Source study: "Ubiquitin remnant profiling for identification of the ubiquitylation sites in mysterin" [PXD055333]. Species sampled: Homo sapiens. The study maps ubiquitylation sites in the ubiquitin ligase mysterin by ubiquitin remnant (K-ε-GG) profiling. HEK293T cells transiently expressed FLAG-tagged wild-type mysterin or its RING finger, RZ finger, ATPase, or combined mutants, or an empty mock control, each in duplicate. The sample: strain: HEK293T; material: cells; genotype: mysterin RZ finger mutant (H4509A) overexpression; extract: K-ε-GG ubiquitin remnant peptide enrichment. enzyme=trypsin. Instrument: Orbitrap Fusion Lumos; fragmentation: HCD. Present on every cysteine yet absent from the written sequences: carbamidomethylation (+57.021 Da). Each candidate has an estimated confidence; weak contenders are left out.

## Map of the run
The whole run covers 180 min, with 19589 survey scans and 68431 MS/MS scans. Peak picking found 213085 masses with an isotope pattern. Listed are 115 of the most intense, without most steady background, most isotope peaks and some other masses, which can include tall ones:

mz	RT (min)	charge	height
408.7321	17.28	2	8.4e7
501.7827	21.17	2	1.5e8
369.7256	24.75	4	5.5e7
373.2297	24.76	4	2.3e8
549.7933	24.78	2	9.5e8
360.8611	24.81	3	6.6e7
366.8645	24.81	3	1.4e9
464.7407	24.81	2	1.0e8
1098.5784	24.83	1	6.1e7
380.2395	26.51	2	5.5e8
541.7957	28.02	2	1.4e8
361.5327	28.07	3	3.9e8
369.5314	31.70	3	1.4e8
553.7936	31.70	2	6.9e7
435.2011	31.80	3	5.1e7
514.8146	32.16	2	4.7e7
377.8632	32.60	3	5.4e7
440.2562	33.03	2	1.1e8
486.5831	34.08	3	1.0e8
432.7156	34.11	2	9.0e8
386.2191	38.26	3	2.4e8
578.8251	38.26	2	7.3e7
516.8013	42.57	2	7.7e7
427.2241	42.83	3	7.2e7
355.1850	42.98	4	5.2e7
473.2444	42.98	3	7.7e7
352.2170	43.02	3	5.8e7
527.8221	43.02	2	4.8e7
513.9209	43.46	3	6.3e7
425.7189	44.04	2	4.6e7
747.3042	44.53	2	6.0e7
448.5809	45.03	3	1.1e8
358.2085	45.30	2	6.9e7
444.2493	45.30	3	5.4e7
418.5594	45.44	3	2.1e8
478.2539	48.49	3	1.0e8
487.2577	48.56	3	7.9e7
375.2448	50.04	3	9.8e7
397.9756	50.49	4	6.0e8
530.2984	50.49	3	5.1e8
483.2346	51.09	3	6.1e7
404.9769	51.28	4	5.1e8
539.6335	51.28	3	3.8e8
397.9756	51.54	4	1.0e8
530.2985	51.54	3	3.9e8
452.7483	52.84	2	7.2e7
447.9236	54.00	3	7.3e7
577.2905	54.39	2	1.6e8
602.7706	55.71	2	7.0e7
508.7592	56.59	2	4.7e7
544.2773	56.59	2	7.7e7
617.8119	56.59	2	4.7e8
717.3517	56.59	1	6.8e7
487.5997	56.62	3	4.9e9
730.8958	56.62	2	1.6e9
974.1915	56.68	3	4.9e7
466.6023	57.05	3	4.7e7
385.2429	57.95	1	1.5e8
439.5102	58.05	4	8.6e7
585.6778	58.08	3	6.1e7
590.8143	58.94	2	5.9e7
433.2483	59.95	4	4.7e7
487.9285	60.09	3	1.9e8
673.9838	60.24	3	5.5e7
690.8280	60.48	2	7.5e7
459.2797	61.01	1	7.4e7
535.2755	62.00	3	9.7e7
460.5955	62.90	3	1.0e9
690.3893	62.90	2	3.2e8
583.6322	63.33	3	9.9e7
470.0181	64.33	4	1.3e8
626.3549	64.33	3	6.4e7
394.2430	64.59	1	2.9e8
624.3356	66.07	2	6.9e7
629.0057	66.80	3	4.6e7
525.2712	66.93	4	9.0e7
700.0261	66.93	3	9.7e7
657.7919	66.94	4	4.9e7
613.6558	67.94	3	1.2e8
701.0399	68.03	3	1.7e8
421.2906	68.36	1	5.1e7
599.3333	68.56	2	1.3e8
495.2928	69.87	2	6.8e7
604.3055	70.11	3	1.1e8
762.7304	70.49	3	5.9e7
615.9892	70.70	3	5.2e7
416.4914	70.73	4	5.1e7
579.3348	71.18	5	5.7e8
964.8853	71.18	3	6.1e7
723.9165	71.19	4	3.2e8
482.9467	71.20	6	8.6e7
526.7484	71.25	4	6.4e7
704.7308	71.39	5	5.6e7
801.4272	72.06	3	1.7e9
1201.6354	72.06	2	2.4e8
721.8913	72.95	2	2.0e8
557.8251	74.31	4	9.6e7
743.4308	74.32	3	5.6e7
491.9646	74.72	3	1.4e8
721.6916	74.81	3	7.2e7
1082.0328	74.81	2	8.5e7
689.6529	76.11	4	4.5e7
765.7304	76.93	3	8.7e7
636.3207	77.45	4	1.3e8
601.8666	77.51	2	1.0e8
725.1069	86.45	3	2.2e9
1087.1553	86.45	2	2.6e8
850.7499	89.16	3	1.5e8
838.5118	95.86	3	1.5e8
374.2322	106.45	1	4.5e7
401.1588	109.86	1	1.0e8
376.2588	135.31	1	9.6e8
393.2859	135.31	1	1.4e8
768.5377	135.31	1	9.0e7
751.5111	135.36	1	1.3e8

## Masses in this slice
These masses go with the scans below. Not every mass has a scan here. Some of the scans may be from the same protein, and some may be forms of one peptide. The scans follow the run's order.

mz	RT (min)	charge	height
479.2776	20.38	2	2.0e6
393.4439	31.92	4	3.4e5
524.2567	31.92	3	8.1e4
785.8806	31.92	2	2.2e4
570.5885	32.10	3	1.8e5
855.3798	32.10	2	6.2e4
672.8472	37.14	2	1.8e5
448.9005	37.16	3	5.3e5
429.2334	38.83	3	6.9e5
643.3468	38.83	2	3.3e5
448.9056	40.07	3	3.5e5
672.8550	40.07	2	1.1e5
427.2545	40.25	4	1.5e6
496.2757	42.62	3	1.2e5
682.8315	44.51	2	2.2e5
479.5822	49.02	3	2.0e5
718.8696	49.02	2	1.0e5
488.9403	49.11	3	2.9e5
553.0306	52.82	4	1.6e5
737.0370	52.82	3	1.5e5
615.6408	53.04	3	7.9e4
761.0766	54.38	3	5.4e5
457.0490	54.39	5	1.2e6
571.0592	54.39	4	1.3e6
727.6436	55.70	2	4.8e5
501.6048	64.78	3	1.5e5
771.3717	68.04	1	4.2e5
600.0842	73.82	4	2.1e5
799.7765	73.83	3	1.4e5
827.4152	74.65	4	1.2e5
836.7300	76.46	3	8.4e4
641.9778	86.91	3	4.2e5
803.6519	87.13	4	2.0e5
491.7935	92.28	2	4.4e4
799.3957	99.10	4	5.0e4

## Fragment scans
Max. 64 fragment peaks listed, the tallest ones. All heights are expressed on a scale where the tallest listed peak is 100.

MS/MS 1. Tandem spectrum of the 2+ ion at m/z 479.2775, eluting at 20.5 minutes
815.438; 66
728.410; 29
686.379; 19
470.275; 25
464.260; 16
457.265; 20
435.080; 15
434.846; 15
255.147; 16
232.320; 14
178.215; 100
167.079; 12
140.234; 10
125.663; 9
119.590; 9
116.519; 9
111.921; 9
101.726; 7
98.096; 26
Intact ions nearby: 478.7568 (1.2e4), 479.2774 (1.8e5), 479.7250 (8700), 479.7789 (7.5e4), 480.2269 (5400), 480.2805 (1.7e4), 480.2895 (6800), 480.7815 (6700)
Possible peptides: unknown

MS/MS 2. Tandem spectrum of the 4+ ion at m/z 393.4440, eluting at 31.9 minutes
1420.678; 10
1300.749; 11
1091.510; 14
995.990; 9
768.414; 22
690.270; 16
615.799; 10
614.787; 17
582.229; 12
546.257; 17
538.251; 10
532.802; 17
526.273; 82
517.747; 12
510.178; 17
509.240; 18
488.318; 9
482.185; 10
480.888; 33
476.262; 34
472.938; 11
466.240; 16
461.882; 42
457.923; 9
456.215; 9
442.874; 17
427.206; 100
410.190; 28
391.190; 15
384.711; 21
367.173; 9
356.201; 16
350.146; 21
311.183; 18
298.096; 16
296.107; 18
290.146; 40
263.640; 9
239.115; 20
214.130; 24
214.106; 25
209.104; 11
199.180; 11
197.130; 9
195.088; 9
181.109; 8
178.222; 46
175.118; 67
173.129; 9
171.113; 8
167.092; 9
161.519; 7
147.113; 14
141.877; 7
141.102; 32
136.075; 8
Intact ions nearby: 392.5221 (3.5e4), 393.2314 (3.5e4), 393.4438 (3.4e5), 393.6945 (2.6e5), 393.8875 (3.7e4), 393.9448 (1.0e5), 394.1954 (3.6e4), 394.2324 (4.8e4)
Possible peptides: {"LQTHCYK[+114.0429]VHDR": "99%"}
Fragment matches:
175.118,y1
290.146,y2
427.206,y3
214.106,y3^2+
526.273,y4
263.640,y4^2+
768.414,y5
384.711,y5^2+
466.240,y6^2+
1091.510,y7
546.257,y7^2+
614.787,y8^2+
410.190,y8^3+
509.240,y4-17
239.115,TH internal
298.096,HC internal
367.173,QTH internal
136.075,Imm-Y

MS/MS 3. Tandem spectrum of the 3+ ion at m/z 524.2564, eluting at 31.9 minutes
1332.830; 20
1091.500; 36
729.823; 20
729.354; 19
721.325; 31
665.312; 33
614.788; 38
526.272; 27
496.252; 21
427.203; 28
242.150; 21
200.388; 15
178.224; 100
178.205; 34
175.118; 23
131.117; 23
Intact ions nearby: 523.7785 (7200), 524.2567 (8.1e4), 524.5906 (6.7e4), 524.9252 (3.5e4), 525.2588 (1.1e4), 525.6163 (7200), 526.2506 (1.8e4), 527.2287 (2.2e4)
Same neutral mass as scan 2, in a different charge state and at about the same time. Shared peaks include scan 2's y1, y3, y4, y7 and y8^2+.
Possible peptides: {"LQTHCYK[+114.0429]VHDR": "99%"}
Fragment matches:
175.118,y1
427.203,y3
526.272,y4
1091.500,y7
614.788,y8^2+
665.312,y9^2+
242.150,b2

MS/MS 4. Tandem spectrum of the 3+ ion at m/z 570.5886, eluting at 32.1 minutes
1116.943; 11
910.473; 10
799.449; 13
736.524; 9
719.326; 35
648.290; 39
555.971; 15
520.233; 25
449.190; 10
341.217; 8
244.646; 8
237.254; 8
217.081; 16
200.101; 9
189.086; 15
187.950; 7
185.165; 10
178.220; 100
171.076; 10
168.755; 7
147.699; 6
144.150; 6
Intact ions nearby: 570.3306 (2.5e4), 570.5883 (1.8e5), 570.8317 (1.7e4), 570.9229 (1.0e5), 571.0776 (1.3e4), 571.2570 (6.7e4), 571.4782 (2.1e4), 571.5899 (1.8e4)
Possible peptides: {"TDTSQESK[+114.0429]AQANCR": "90%"}
Fragment matches:
449.190,y3
520.233,y4
648.290,y5
719.326,y6
217.081,b2
189.086,a2

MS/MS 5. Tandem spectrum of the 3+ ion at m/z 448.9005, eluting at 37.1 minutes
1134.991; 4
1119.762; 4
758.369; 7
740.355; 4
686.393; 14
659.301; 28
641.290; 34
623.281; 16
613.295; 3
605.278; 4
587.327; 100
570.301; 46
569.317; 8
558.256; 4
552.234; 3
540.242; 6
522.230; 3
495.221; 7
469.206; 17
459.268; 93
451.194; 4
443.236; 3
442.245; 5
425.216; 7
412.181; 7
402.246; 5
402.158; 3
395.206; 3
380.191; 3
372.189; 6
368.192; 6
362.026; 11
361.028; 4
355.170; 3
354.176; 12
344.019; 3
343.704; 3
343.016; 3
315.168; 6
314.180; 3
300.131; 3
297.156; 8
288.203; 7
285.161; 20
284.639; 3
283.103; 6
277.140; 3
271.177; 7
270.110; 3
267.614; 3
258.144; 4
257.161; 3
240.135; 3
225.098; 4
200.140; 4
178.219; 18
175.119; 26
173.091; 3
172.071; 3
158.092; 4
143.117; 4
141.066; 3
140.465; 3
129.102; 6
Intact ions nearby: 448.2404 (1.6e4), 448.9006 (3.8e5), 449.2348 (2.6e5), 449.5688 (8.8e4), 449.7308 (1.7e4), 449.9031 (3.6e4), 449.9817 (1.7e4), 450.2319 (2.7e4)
Possible peptides: {"EK[+114.0429]DTAVQGNIR": "95%"}
Fragment matches:
175.119,y1
288.203,y2
402.246,y3
459.268,y4
587.327,y5
686.393,y6
343.704,y6^2+
372.189,b2
659.301,b5
758.369,b6
158.092,y1-17
271.177,y2-17
442.245,y4-17
570.301,y5-17
354.176,b2-18
469.206,b3-18
641.290,b5-18
740.355,b6-18
172.071,GN internal
173.091,TA internal
300.131,QGN internal

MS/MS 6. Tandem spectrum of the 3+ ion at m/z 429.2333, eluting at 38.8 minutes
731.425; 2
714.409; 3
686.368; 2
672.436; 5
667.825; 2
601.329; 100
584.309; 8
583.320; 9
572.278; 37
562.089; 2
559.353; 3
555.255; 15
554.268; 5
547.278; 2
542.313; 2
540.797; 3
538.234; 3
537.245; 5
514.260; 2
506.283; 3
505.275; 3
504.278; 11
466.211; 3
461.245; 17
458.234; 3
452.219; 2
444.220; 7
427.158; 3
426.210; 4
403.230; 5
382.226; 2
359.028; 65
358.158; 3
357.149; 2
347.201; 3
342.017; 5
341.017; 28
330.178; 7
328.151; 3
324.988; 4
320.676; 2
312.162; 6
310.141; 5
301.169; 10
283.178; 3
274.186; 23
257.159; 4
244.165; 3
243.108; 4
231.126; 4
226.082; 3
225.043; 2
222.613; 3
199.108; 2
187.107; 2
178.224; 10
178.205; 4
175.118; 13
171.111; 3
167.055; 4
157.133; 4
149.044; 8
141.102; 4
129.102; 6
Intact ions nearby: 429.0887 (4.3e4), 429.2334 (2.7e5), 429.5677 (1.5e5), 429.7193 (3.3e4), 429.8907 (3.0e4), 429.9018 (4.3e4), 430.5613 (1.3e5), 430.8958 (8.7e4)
Possible peptides: {"K[+114.0429]SNQIPTEVR": "99%"}
Fragment matches:
175.118,y1
274.186,y2
403.230,y3
504.278,y4
601.329,y5
301.169,y5^2+
714.409,y6
330.178,b2
444.220,b3
222.613,b3^2+
572.278,b4
257.159,y2-17
583.320,y5-18
584.309,y5-17
312.162,b2-18
426.210,b3-18
554.268,b4-18
555.255,b4-17
547.278,b9-18^2+
171.111,PT-28 internal
199.108,PT internal
243.108,NQ internal
310.141,PTE-18 internal
328.151,PTE internal

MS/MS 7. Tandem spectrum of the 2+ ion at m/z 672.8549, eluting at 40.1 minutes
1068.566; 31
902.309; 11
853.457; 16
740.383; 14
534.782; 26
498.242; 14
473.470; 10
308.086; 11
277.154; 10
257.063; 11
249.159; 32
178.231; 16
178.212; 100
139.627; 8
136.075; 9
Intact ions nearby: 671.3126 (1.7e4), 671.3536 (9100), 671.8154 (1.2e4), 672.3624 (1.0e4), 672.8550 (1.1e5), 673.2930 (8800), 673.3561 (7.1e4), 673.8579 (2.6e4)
Possible peptides: {"YLSQLK[+114.0429]DAHR": "90%"}
Fragment matches:
498.242,y4
740.383,y5
853.457,y6
1068.566,y8
534.782,y8^2+
277.154,b2
249.159,a2
136.075,Imm-Y

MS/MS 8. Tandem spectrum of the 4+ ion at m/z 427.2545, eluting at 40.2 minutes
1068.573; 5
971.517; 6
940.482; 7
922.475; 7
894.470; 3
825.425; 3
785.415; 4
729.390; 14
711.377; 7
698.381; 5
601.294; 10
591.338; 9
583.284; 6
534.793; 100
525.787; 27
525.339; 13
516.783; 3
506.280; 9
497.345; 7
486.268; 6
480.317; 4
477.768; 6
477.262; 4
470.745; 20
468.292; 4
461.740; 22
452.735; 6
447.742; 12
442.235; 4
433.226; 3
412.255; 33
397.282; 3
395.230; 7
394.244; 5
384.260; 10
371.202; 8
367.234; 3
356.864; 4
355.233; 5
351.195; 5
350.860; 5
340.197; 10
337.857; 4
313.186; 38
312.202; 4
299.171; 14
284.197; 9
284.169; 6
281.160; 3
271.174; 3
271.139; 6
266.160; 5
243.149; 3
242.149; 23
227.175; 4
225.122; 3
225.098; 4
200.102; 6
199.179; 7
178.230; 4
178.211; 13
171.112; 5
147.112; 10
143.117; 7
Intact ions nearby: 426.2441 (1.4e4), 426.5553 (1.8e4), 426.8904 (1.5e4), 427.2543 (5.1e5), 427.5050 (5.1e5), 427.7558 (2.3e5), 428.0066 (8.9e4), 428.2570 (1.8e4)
Possible peptides: no peptide assigned

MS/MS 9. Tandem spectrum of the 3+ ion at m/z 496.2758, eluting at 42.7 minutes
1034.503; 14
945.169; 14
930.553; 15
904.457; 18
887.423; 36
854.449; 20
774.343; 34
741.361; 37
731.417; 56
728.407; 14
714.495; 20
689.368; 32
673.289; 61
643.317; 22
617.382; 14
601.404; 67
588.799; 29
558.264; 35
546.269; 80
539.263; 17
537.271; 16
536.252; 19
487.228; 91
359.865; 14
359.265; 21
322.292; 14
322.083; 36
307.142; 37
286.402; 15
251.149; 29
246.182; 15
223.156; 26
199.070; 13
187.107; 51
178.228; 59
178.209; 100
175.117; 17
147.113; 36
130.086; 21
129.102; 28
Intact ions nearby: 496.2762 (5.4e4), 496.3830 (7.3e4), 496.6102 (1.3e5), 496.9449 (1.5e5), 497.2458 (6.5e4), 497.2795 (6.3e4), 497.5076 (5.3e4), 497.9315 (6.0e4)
Possible peptides: {"RPYEPINSIK[+114.0429]R": "90%"}
Fragment matches:
175.117,y1
617.382,y4
731.417,y5
546.269,b4
643.317,b5

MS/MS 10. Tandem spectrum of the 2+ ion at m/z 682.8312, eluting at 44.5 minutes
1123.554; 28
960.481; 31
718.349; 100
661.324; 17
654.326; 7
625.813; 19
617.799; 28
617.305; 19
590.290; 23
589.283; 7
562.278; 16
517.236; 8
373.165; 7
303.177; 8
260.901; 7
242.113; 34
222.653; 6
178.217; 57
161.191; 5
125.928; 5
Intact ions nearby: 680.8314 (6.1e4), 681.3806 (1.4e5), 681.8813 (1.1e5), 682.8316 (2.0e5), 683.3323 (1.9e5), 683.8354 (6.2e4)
Possible peptides: {"[+42.0106]-AQYK[+114.0429]GAASEAGR": "99%"}
Fragment matches:
303.177,y3
590.290,y6
661.324,y7
718.349,y8
960.481,y9
1123.554,y10
562.278,y10^2+
242.113,b2
617.305,y11-18^2+
617.799,y11-17^2+

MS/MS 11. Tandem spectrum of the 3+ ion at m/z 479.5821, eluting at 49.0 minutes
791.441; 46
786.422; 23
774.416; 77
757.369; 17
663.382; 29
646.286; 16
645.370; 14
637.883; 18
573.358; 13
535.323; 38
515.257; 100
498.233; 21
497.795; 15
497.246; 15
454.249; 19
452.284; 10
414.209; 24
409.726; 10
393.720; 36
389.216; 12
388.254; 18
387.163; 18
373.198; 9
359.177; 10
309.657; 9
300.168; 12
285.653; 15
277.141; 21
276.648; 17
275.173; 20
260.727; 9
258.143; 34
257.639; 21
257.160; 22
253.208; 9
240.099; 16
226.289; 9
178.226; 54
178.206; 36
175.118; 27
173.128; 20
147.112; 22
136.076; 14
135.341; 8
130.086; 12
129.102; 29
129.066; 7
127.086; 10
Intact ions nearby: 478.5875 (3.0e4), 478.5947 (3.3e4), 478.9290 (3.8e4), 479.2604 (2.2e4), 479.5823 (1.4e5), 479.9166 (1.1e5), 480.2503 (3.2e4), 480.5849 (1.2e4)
Possible peptides: {"K[+114.0429]GNTMQQFLQK": "99%"}
Fragment matches:
147.112,y1
275.173,y2
388.254,y3
535.323,y4
663.382,y5
791.441,y6
300.168,b2
414.209,b3
515.257,b4
129.102,y1-18
130.086,y1-17
257.160,y2-18
258.143,y2-17
774.416,y6-17
497.246,b4-18
498.233,b4-17
389.216,QFL internal

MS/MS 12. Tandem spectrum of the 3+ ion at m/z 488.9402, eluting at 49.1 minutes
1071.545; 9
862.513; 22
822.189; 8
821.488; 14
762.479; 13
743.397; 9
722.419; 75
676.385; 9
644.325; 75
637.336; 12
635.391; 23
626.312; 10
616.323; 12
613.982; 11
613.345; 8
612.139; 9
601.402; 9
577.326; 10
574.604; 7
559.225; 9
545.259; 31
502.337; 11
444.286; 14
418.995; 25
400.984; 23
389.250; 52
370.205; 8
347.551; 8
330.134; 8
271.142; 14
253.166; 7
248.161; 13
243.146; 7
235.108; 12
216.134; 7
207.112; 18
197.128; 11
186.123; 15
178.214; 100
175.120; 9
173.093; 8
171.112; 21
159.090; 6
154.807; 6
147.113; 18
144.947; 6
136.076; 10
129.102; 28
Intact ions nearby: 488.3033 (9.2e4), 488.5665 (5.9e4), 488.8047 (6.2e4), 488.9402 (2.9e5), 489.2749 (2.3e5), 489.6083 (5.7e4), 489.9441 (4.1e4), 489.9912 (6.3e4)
Possible peptides: {"SKAEEVVSFVK[+114.0429]K": "99%"}
Fragment matches:
147.113,y1
389.250,y2
635.391,y4
722.419,y5
821.488,y6
216.134,b2
545.259,b5
644.325,b6
743.397,b7
129.102,y1-18
626.312,b6-18

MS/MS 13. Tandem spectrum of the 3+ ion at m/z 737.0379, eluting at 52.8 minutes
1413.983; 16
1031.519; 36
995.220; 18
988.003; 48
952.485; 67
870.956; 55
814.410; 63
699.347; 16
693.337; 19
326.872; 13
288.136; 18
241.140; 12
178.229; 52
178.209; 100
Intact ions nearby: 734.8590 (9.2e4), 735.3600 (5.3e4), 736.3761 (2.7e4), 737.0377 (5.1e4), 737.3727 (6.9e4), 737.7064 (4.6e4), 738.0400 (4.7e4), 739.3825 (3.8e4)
Possible peptides: {"FSAYIK[+114.0429]NSRPEANEALER": "90%"}
Fragment matches:
693.337,y12^2+
814.410,y13^2+
870.956,y14^2+
952.485,y15^2+
988.003,y16^2+
1031.519,y17^2+
288.136,b3-18

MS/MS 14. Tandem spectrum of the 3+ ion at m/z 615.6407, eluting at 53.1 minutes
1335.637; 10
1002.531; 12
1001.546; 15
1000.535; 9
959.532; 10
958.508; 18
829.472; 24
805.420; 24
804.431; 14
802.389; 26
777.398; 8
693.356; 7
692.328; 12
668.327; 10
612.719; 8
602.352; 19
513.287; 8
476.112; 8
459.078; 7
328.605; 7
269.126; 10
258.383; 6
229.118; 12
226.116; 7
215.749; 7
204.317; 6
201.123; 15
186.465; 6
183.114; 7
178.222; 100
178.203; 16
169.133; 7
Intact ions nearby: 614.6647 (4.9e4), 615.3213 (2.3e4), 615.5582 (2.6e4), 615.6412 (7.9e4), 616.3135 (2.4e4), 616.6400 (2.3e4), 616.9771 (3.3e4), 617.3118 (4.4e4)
Possible peptides: {"IQPGNPSCTLSLK[+114.0429]CR": "60%"}
Fragment matches:
777.398,y5
1335.637,y10
668.327,y10^2+
802.389,y13^2+

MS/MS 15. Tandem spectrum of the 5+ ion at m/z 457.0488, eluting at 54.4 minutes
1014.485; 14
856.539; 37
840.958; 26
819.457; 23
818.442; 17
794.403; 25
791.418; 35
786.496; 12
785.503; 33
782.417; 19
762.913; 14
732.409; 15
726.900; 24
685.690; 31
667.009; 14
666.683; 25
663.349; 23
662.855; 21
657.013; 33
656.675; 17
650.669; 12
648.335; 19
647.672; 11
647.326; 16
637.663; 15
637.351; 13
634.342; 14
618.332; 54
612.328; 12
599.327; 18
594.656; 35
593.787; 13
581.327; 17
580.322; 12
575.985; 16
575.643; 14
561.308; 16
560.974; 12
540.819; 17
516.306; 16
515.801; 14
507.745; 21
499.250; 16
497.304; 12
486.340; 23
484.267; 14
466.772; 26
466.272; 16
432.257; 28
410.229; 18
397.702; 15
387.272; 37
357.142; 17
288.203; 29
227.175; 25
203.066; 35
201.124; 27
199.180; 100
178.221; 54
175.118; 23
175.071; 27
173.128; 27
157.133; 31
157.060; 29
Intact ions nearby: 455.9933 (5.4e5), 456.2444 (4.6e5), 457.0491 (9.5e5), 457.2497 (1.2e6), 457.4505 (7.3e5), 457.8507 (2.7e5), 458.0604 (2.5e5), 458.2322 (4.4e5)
Possible peptides: {"LLSDATVEKDESHAGK[+114.0429]VVLR": "99%"}
Fragment matches:
175.118,y1
288.203,y2
387.272,y3
486.340,y4
785.503,y6
856.539,y7
497.304,y8^2+
540.819,y9^2+
662.855,y11^2+
726.900,y12^2+
791.418,y13^2+
840.958,y14^2+
560.974,y14^3+
594.656,y15^3+
618.332,y16^3+
656.675,y17^3+
685.690,y18^3+
227.175,b2
782.417,y13-18^2+
199.180,a2
173.128,LS-28 internal
175.071,SD-28 internal
201.124,LS internal
203.066,SD internal
561.308,y14^3+ 13C
657.013,y17^3+ 13C

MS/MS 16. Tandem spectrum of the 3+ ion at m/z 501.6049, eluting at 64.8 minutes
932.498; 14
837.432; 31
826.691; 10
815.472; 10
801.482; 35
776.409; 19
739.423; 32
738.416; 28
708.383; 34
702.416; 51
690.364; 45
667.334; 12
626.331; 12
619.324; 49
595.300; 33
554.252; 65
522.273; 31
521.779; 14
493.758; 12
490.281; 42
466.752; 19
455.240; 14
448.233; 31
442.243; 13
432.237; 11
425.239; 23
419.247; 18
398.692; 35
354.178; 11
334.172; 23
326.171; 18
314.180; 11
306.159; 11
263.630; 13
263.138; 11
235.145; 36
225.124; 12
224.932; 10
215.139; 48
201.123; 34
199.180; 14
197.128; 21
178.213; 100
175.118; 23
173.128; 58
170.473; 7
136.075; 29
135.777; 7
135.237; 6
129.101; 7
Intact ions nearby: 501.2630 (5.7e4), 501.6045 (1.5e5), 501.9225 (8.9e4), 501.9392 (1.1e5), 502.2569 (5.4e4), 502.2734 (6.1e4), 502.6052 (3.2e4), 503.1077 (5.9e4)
Possible peptides: {"ELTVQK[+114.0429]AEALMR": "99%"}
Fragment matches:
175.118,y1
306.159,y2
419.247,y3
490.281,y4
619.324,y5
690.364,y6
932.498,y7
466.752,y7^2+
521.779,y8-18^2+
522.273,y8-17^2+
225.124,b2-18
326.171,b3-18
425.239,b4-18
215.139,a2
442.243,QK[+114.0429]A internal
Probable second peptide in the scan: MREHLELFWSR, 3+, precursor 501.92. Ions: y3 448.233, b4 554.252, y4 595.300, b5 667.334, y5 708.383

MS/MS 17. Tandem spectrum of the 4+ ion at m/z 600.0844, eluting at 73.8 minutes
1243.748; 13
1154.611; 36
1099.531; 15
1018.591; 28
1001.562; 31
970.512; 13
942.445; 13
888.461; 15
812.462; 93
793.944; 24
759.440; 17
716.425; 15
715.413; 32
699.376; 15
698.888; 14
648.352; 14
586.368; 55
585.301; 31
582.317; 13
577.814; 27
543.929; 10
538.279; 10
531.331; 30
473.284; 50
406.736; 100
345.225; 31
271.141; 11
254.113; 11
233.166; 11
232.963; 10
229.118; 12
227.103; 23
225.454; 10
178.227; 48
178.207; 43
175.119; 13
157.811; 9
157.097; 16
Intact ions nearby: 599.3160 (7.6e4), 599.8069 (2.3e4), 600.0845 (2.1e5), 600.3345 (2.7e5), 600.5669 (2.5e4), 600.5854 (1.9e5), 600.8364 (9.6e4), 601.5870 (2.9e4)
Possible peptides: {"KFGVVLDEIK[+114.0429]PSSAPELQAVR": "99%"}
Fragment matches:
175.119,y1
345.225,y3
473.284,y4
586.368,y5
715.413,y6
812.462,y7
406.736,y7^2+
1154.611,y11
577.814,y11^2+
698.888,y12^2+
585.301,y15^3+
531.331,b5
759.440,b7
1001.562,b9
157.097,GV internal
227.103,PE internal
229.118,LD internal

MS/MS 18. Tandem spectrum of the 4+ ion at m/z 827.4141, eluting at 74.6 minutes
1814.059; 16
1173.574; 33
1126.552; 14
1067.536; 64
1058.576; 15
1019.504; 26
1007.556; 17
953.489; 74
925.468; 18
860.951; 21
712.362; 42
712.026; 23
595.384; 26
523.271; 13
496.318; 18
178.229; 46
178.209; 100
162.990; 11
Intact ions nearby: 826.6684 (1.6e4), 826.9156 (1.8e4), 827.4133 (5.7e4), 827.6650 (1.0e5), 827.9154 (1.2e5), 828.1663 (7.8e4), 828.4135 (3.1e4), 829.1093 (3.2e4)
Possible peptides: {"TPALIVYGDQDPMGQTSFEHLK[+114.0429]QLPNHR": "60%"}
Fragment matches:
523.271,y4
860.951,y13^2+
953.489,y15^2+
1067.536,y17^2+
712.026,y17^3+
496.318,b5
595.384,b6
1173.574,b11
712.362,y17^3+ 13C

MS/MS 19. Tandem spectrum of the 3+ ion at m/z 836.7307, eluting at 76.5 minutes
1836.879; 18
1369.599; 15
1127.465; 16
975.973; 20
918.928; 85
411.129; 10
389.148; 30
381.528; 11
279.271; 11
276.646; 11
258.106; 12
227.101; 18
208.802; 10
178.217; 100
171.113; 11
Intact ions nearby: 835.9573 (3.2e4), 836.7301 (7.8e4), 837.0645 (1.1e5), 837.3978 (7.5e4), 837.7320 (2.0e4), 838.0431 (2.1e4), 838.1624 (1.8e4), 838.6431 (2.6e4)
Possible peptides: {"AVMEQIPEIQK[+114.0429]DSLDQFDCK": "60%"}
Fragment matches:
1127.465,y9
1369.599,y10
918.928,y14^2+
171.113,b2
389.148,MEQ internal

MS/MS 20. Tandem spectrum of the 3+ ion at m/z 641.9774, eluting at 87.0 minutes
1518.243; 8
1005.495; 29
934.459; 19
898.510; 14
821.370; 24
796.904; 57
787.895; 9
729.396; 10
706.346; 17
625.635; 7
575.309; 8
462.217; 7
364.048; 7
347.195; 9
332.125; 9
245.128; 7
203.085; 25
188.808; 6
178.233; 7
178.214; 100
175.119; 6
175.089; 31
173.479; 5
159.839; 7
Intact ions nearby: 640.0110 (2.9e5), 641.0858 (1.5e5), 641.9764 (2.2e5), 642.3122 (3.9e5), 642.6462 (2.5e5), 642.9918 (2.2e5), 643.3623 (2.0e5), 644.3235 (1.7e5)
Possible peptides: {"MAEPFTK[+114.0429]ALDMLDAEK": "99%"}
Fragment matches:
347.195,y3
462.217,y4
575.309,y5
706.346,y6
821.370,y7
934.459,y8
1005.495,y9
796.904,y13^2+
203.085,b2
332.125,b3
787.895,y13-18^2+
175.089,a2
245.128,PF internal

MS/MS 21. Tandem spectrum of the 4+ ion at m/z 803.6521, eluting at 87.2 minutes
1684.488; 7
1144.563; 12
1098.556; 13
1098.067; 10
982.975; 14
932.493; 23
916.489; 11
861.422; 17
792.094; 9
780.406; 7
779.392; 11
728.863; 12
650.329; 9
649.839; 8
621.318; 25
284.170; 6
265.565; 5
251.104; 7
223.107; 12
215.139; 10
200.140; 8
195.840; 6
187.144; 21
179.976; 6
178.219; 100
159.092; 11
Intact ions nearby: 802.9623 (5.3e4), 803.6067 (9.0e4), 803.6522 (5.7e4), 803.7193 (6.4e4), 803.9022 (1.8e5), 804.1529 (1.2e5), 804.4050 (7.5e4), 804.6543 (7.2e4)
Possible peptides: {"QVFK[+114.0429]ELEFLGWYTTGGPPDPSDIHVHK": "90%"}
Fragment matches:
284.170,y2
932.493,y8
1144.563,y10
621.318,y11^2+
649.839,y12^2+
728.863,y14^2+
779.392,y15^2+
200.140,a2
159.092,Imm-W

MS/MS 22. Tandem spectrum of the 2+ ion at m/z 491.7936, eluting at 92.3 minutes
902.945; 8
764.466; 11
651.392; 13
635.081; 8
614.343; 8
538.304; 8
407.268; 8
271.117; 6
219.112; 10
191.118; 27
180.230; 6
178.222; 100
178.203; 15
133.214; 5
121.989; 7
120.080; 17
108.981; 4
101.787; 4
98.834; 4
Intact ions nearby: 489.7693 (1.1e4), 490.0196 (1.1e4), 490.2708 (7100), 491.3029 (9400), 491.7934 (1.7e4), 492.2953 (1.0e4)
Possible peptides: {"AFLLMFIK": "99%"}
Fragment matches:
407.268,y3
538.304,y4
651.392,y5
764.466,y6
219.112,b2
191.118,a2
120.080,Imm-F

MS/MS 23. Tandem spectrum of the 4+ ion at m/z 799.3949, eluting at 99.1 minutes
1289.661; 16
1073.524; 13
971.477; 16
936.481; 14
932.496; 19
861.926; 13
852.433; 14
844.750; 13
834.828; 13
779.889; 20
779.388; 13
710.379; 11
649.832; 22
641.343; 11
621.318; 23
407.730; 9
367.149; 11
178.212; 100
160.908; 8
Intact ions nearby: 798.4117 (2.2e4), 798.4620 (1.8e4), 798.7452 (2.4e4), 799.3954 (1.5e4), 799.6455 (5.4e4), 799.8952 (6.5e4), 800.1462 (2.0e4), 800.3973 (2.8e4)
Compared with scan 21, this peptide measures about 17.03 Da lighter. Recurring here: that scan's y8, y11^2+, y12^2+ and y15^2+.
Possible peptides: {"[-17.0265]-QVFK[+114.0429]ELEFLGWYTTGGPPDPSDIHVHK": "60%"}
Fragment matches:
932.496,y8
621.318,y11^2+
649.832,y12^2+
779.388,y15^2+
971.477,b7
779.889,y15^2+ 13C

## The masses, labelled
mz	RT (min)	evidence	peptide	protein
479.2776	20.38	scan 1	unknown	-
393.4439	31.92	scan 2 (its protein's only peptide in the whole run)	LQTHCYK[+114.0429]VHDR	NSMCE1 (rests on one peptide)
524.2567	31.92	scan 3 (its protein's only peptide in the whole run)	LQTHCYK[+114.0429]VHDR	NSMCE1 (rests on one peptide)
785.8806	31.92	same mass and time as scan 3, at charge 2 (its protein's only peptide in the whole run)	LQTHCYK[+114.0429]VHDR	NSMCE1 (rests on one peptide)
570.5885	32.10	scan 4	TDTSQESK[+114.0429]AQANCR	XPO5
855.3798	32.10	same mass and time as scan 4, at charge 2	TDTSQESK[+114.0429]AQANCR	XPO5
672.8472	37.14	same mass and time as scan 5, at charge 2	EK[+114.0429]DTAVQGNIR	PEF1
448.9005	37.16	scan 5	EK[+114.0429]DTAVQGNIR	PEF1
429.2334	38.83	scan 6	K[+114.0429]SNQIPTEVR	FUNDC2
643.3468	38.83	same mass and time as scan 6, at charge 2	K[+114.0429]SNQIPTEVR	FUNDC2
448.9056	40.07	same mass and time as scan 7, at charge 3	YLSQLK[+114.0429]DAHR	COPE
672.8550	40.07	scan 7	YLSQLK[+114.0429]DAHR	COPE
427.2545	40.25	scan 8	unknown	-
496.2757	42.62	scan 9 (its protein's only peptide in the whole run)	RPYEPINSIK[+114.0429]R	GTF3C2 (rests on one peptide)
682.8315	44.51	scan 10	[+42.0106]-AQYK[+114.0429]GAASEAGR	FAM50A
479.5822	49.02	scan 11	K[+114.0429]GNTMQQFLQK	FAM50A
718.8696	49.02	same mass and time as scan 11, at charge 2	K[+114.0429]GNTMQQFLQK	FAM50A
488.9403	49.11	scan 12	SKAEEVVSFVK[+114.0429]K	FUNDC2
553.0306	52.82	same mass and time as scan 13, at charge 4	FSAYIK[+114.0429]NSRPEANEALER	CLIC4
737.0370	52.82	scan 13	FSAYIK[+114.0429]NSRPEANEALER	CLIC4
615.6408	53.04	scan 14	IQPGNPSCTLSLK[+114.0429]CR (uncertain)	a variant or close relative of AP1B1, if the peptide is right
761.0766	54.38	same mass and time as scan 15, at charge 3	LLSDATVEKDESHAGK[+114.0429]VVLR	FAM50A
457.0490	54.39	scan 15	LLSDATVEKDESHAGK[+114.0429]VVLR	FAM50A
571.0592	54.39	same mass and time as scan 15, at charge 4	LLSDATVEKDESHAGK[+114.0429]VVLR	FAM50A
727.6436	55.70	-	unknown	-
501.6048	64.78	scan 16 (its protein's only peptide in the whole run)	ELTVQK[+114.0429]AEALMR	CHLSN (rests on one peptide)
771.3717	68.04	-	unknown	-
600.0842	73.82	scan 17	KFGVVLDEIK[+114.0429]PSSAPELQAVR	COPE
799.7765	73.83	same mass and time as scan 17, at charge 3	KFGVVLDEIK[+114.0429]PSSAPELQAVR	COPE
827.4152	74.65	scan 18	TPALIVYGDQDPMGQTSFEHLK[+114.0429]QLPNHR (uncertain)	ABHD14B, if the peptide is right
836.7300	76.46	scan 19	AVMEQIPEIQK[+114.0429]DSLDQFDCK (uncertain)	XPO5, if the peptide is right
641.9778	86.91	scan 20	MAEPFTK[+114.0429]ALDMLDAEK	XPO5
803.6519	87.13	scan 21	QVFK[+114.0429]ELEFLGWYTTGGPPDPSDIHVHK	COPS6
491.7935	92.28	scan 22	AFLLMFIK	LRBA
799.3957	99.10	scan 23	[-17.0265]-QVFK[+114.0429]ELEFLGWYTTGGPPDPSDIHVHK (uncertain)	COPS6, if the peptide is right

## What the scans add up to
- Scans 4 and 20: 2 peptides of Exportin-5 (XPO5, Q9HAV4). These scans cover residues 209-222 and 795-810 of its 1204 residues. Scan 19 may belong here too.
- Scans 6 and 12: 2 peptides of FUN14 domain-containing protein 2 (FUNDC2, Q9BWH2). These scans cover residues 150-171 of its 189 residues.
- Scans 7 and 17: 2 peptides of Coatomer subunit epsilon (COPE, O14579). These scans cover residues 65-85 and 273-282 of its 308 residues.
- Scans 10, 11 and 15: 3 peptides of Protein FAM50A (FAM50A, Q14320). These scans cover residues 2-13, 219-229 and 290-309 of its 339 residues.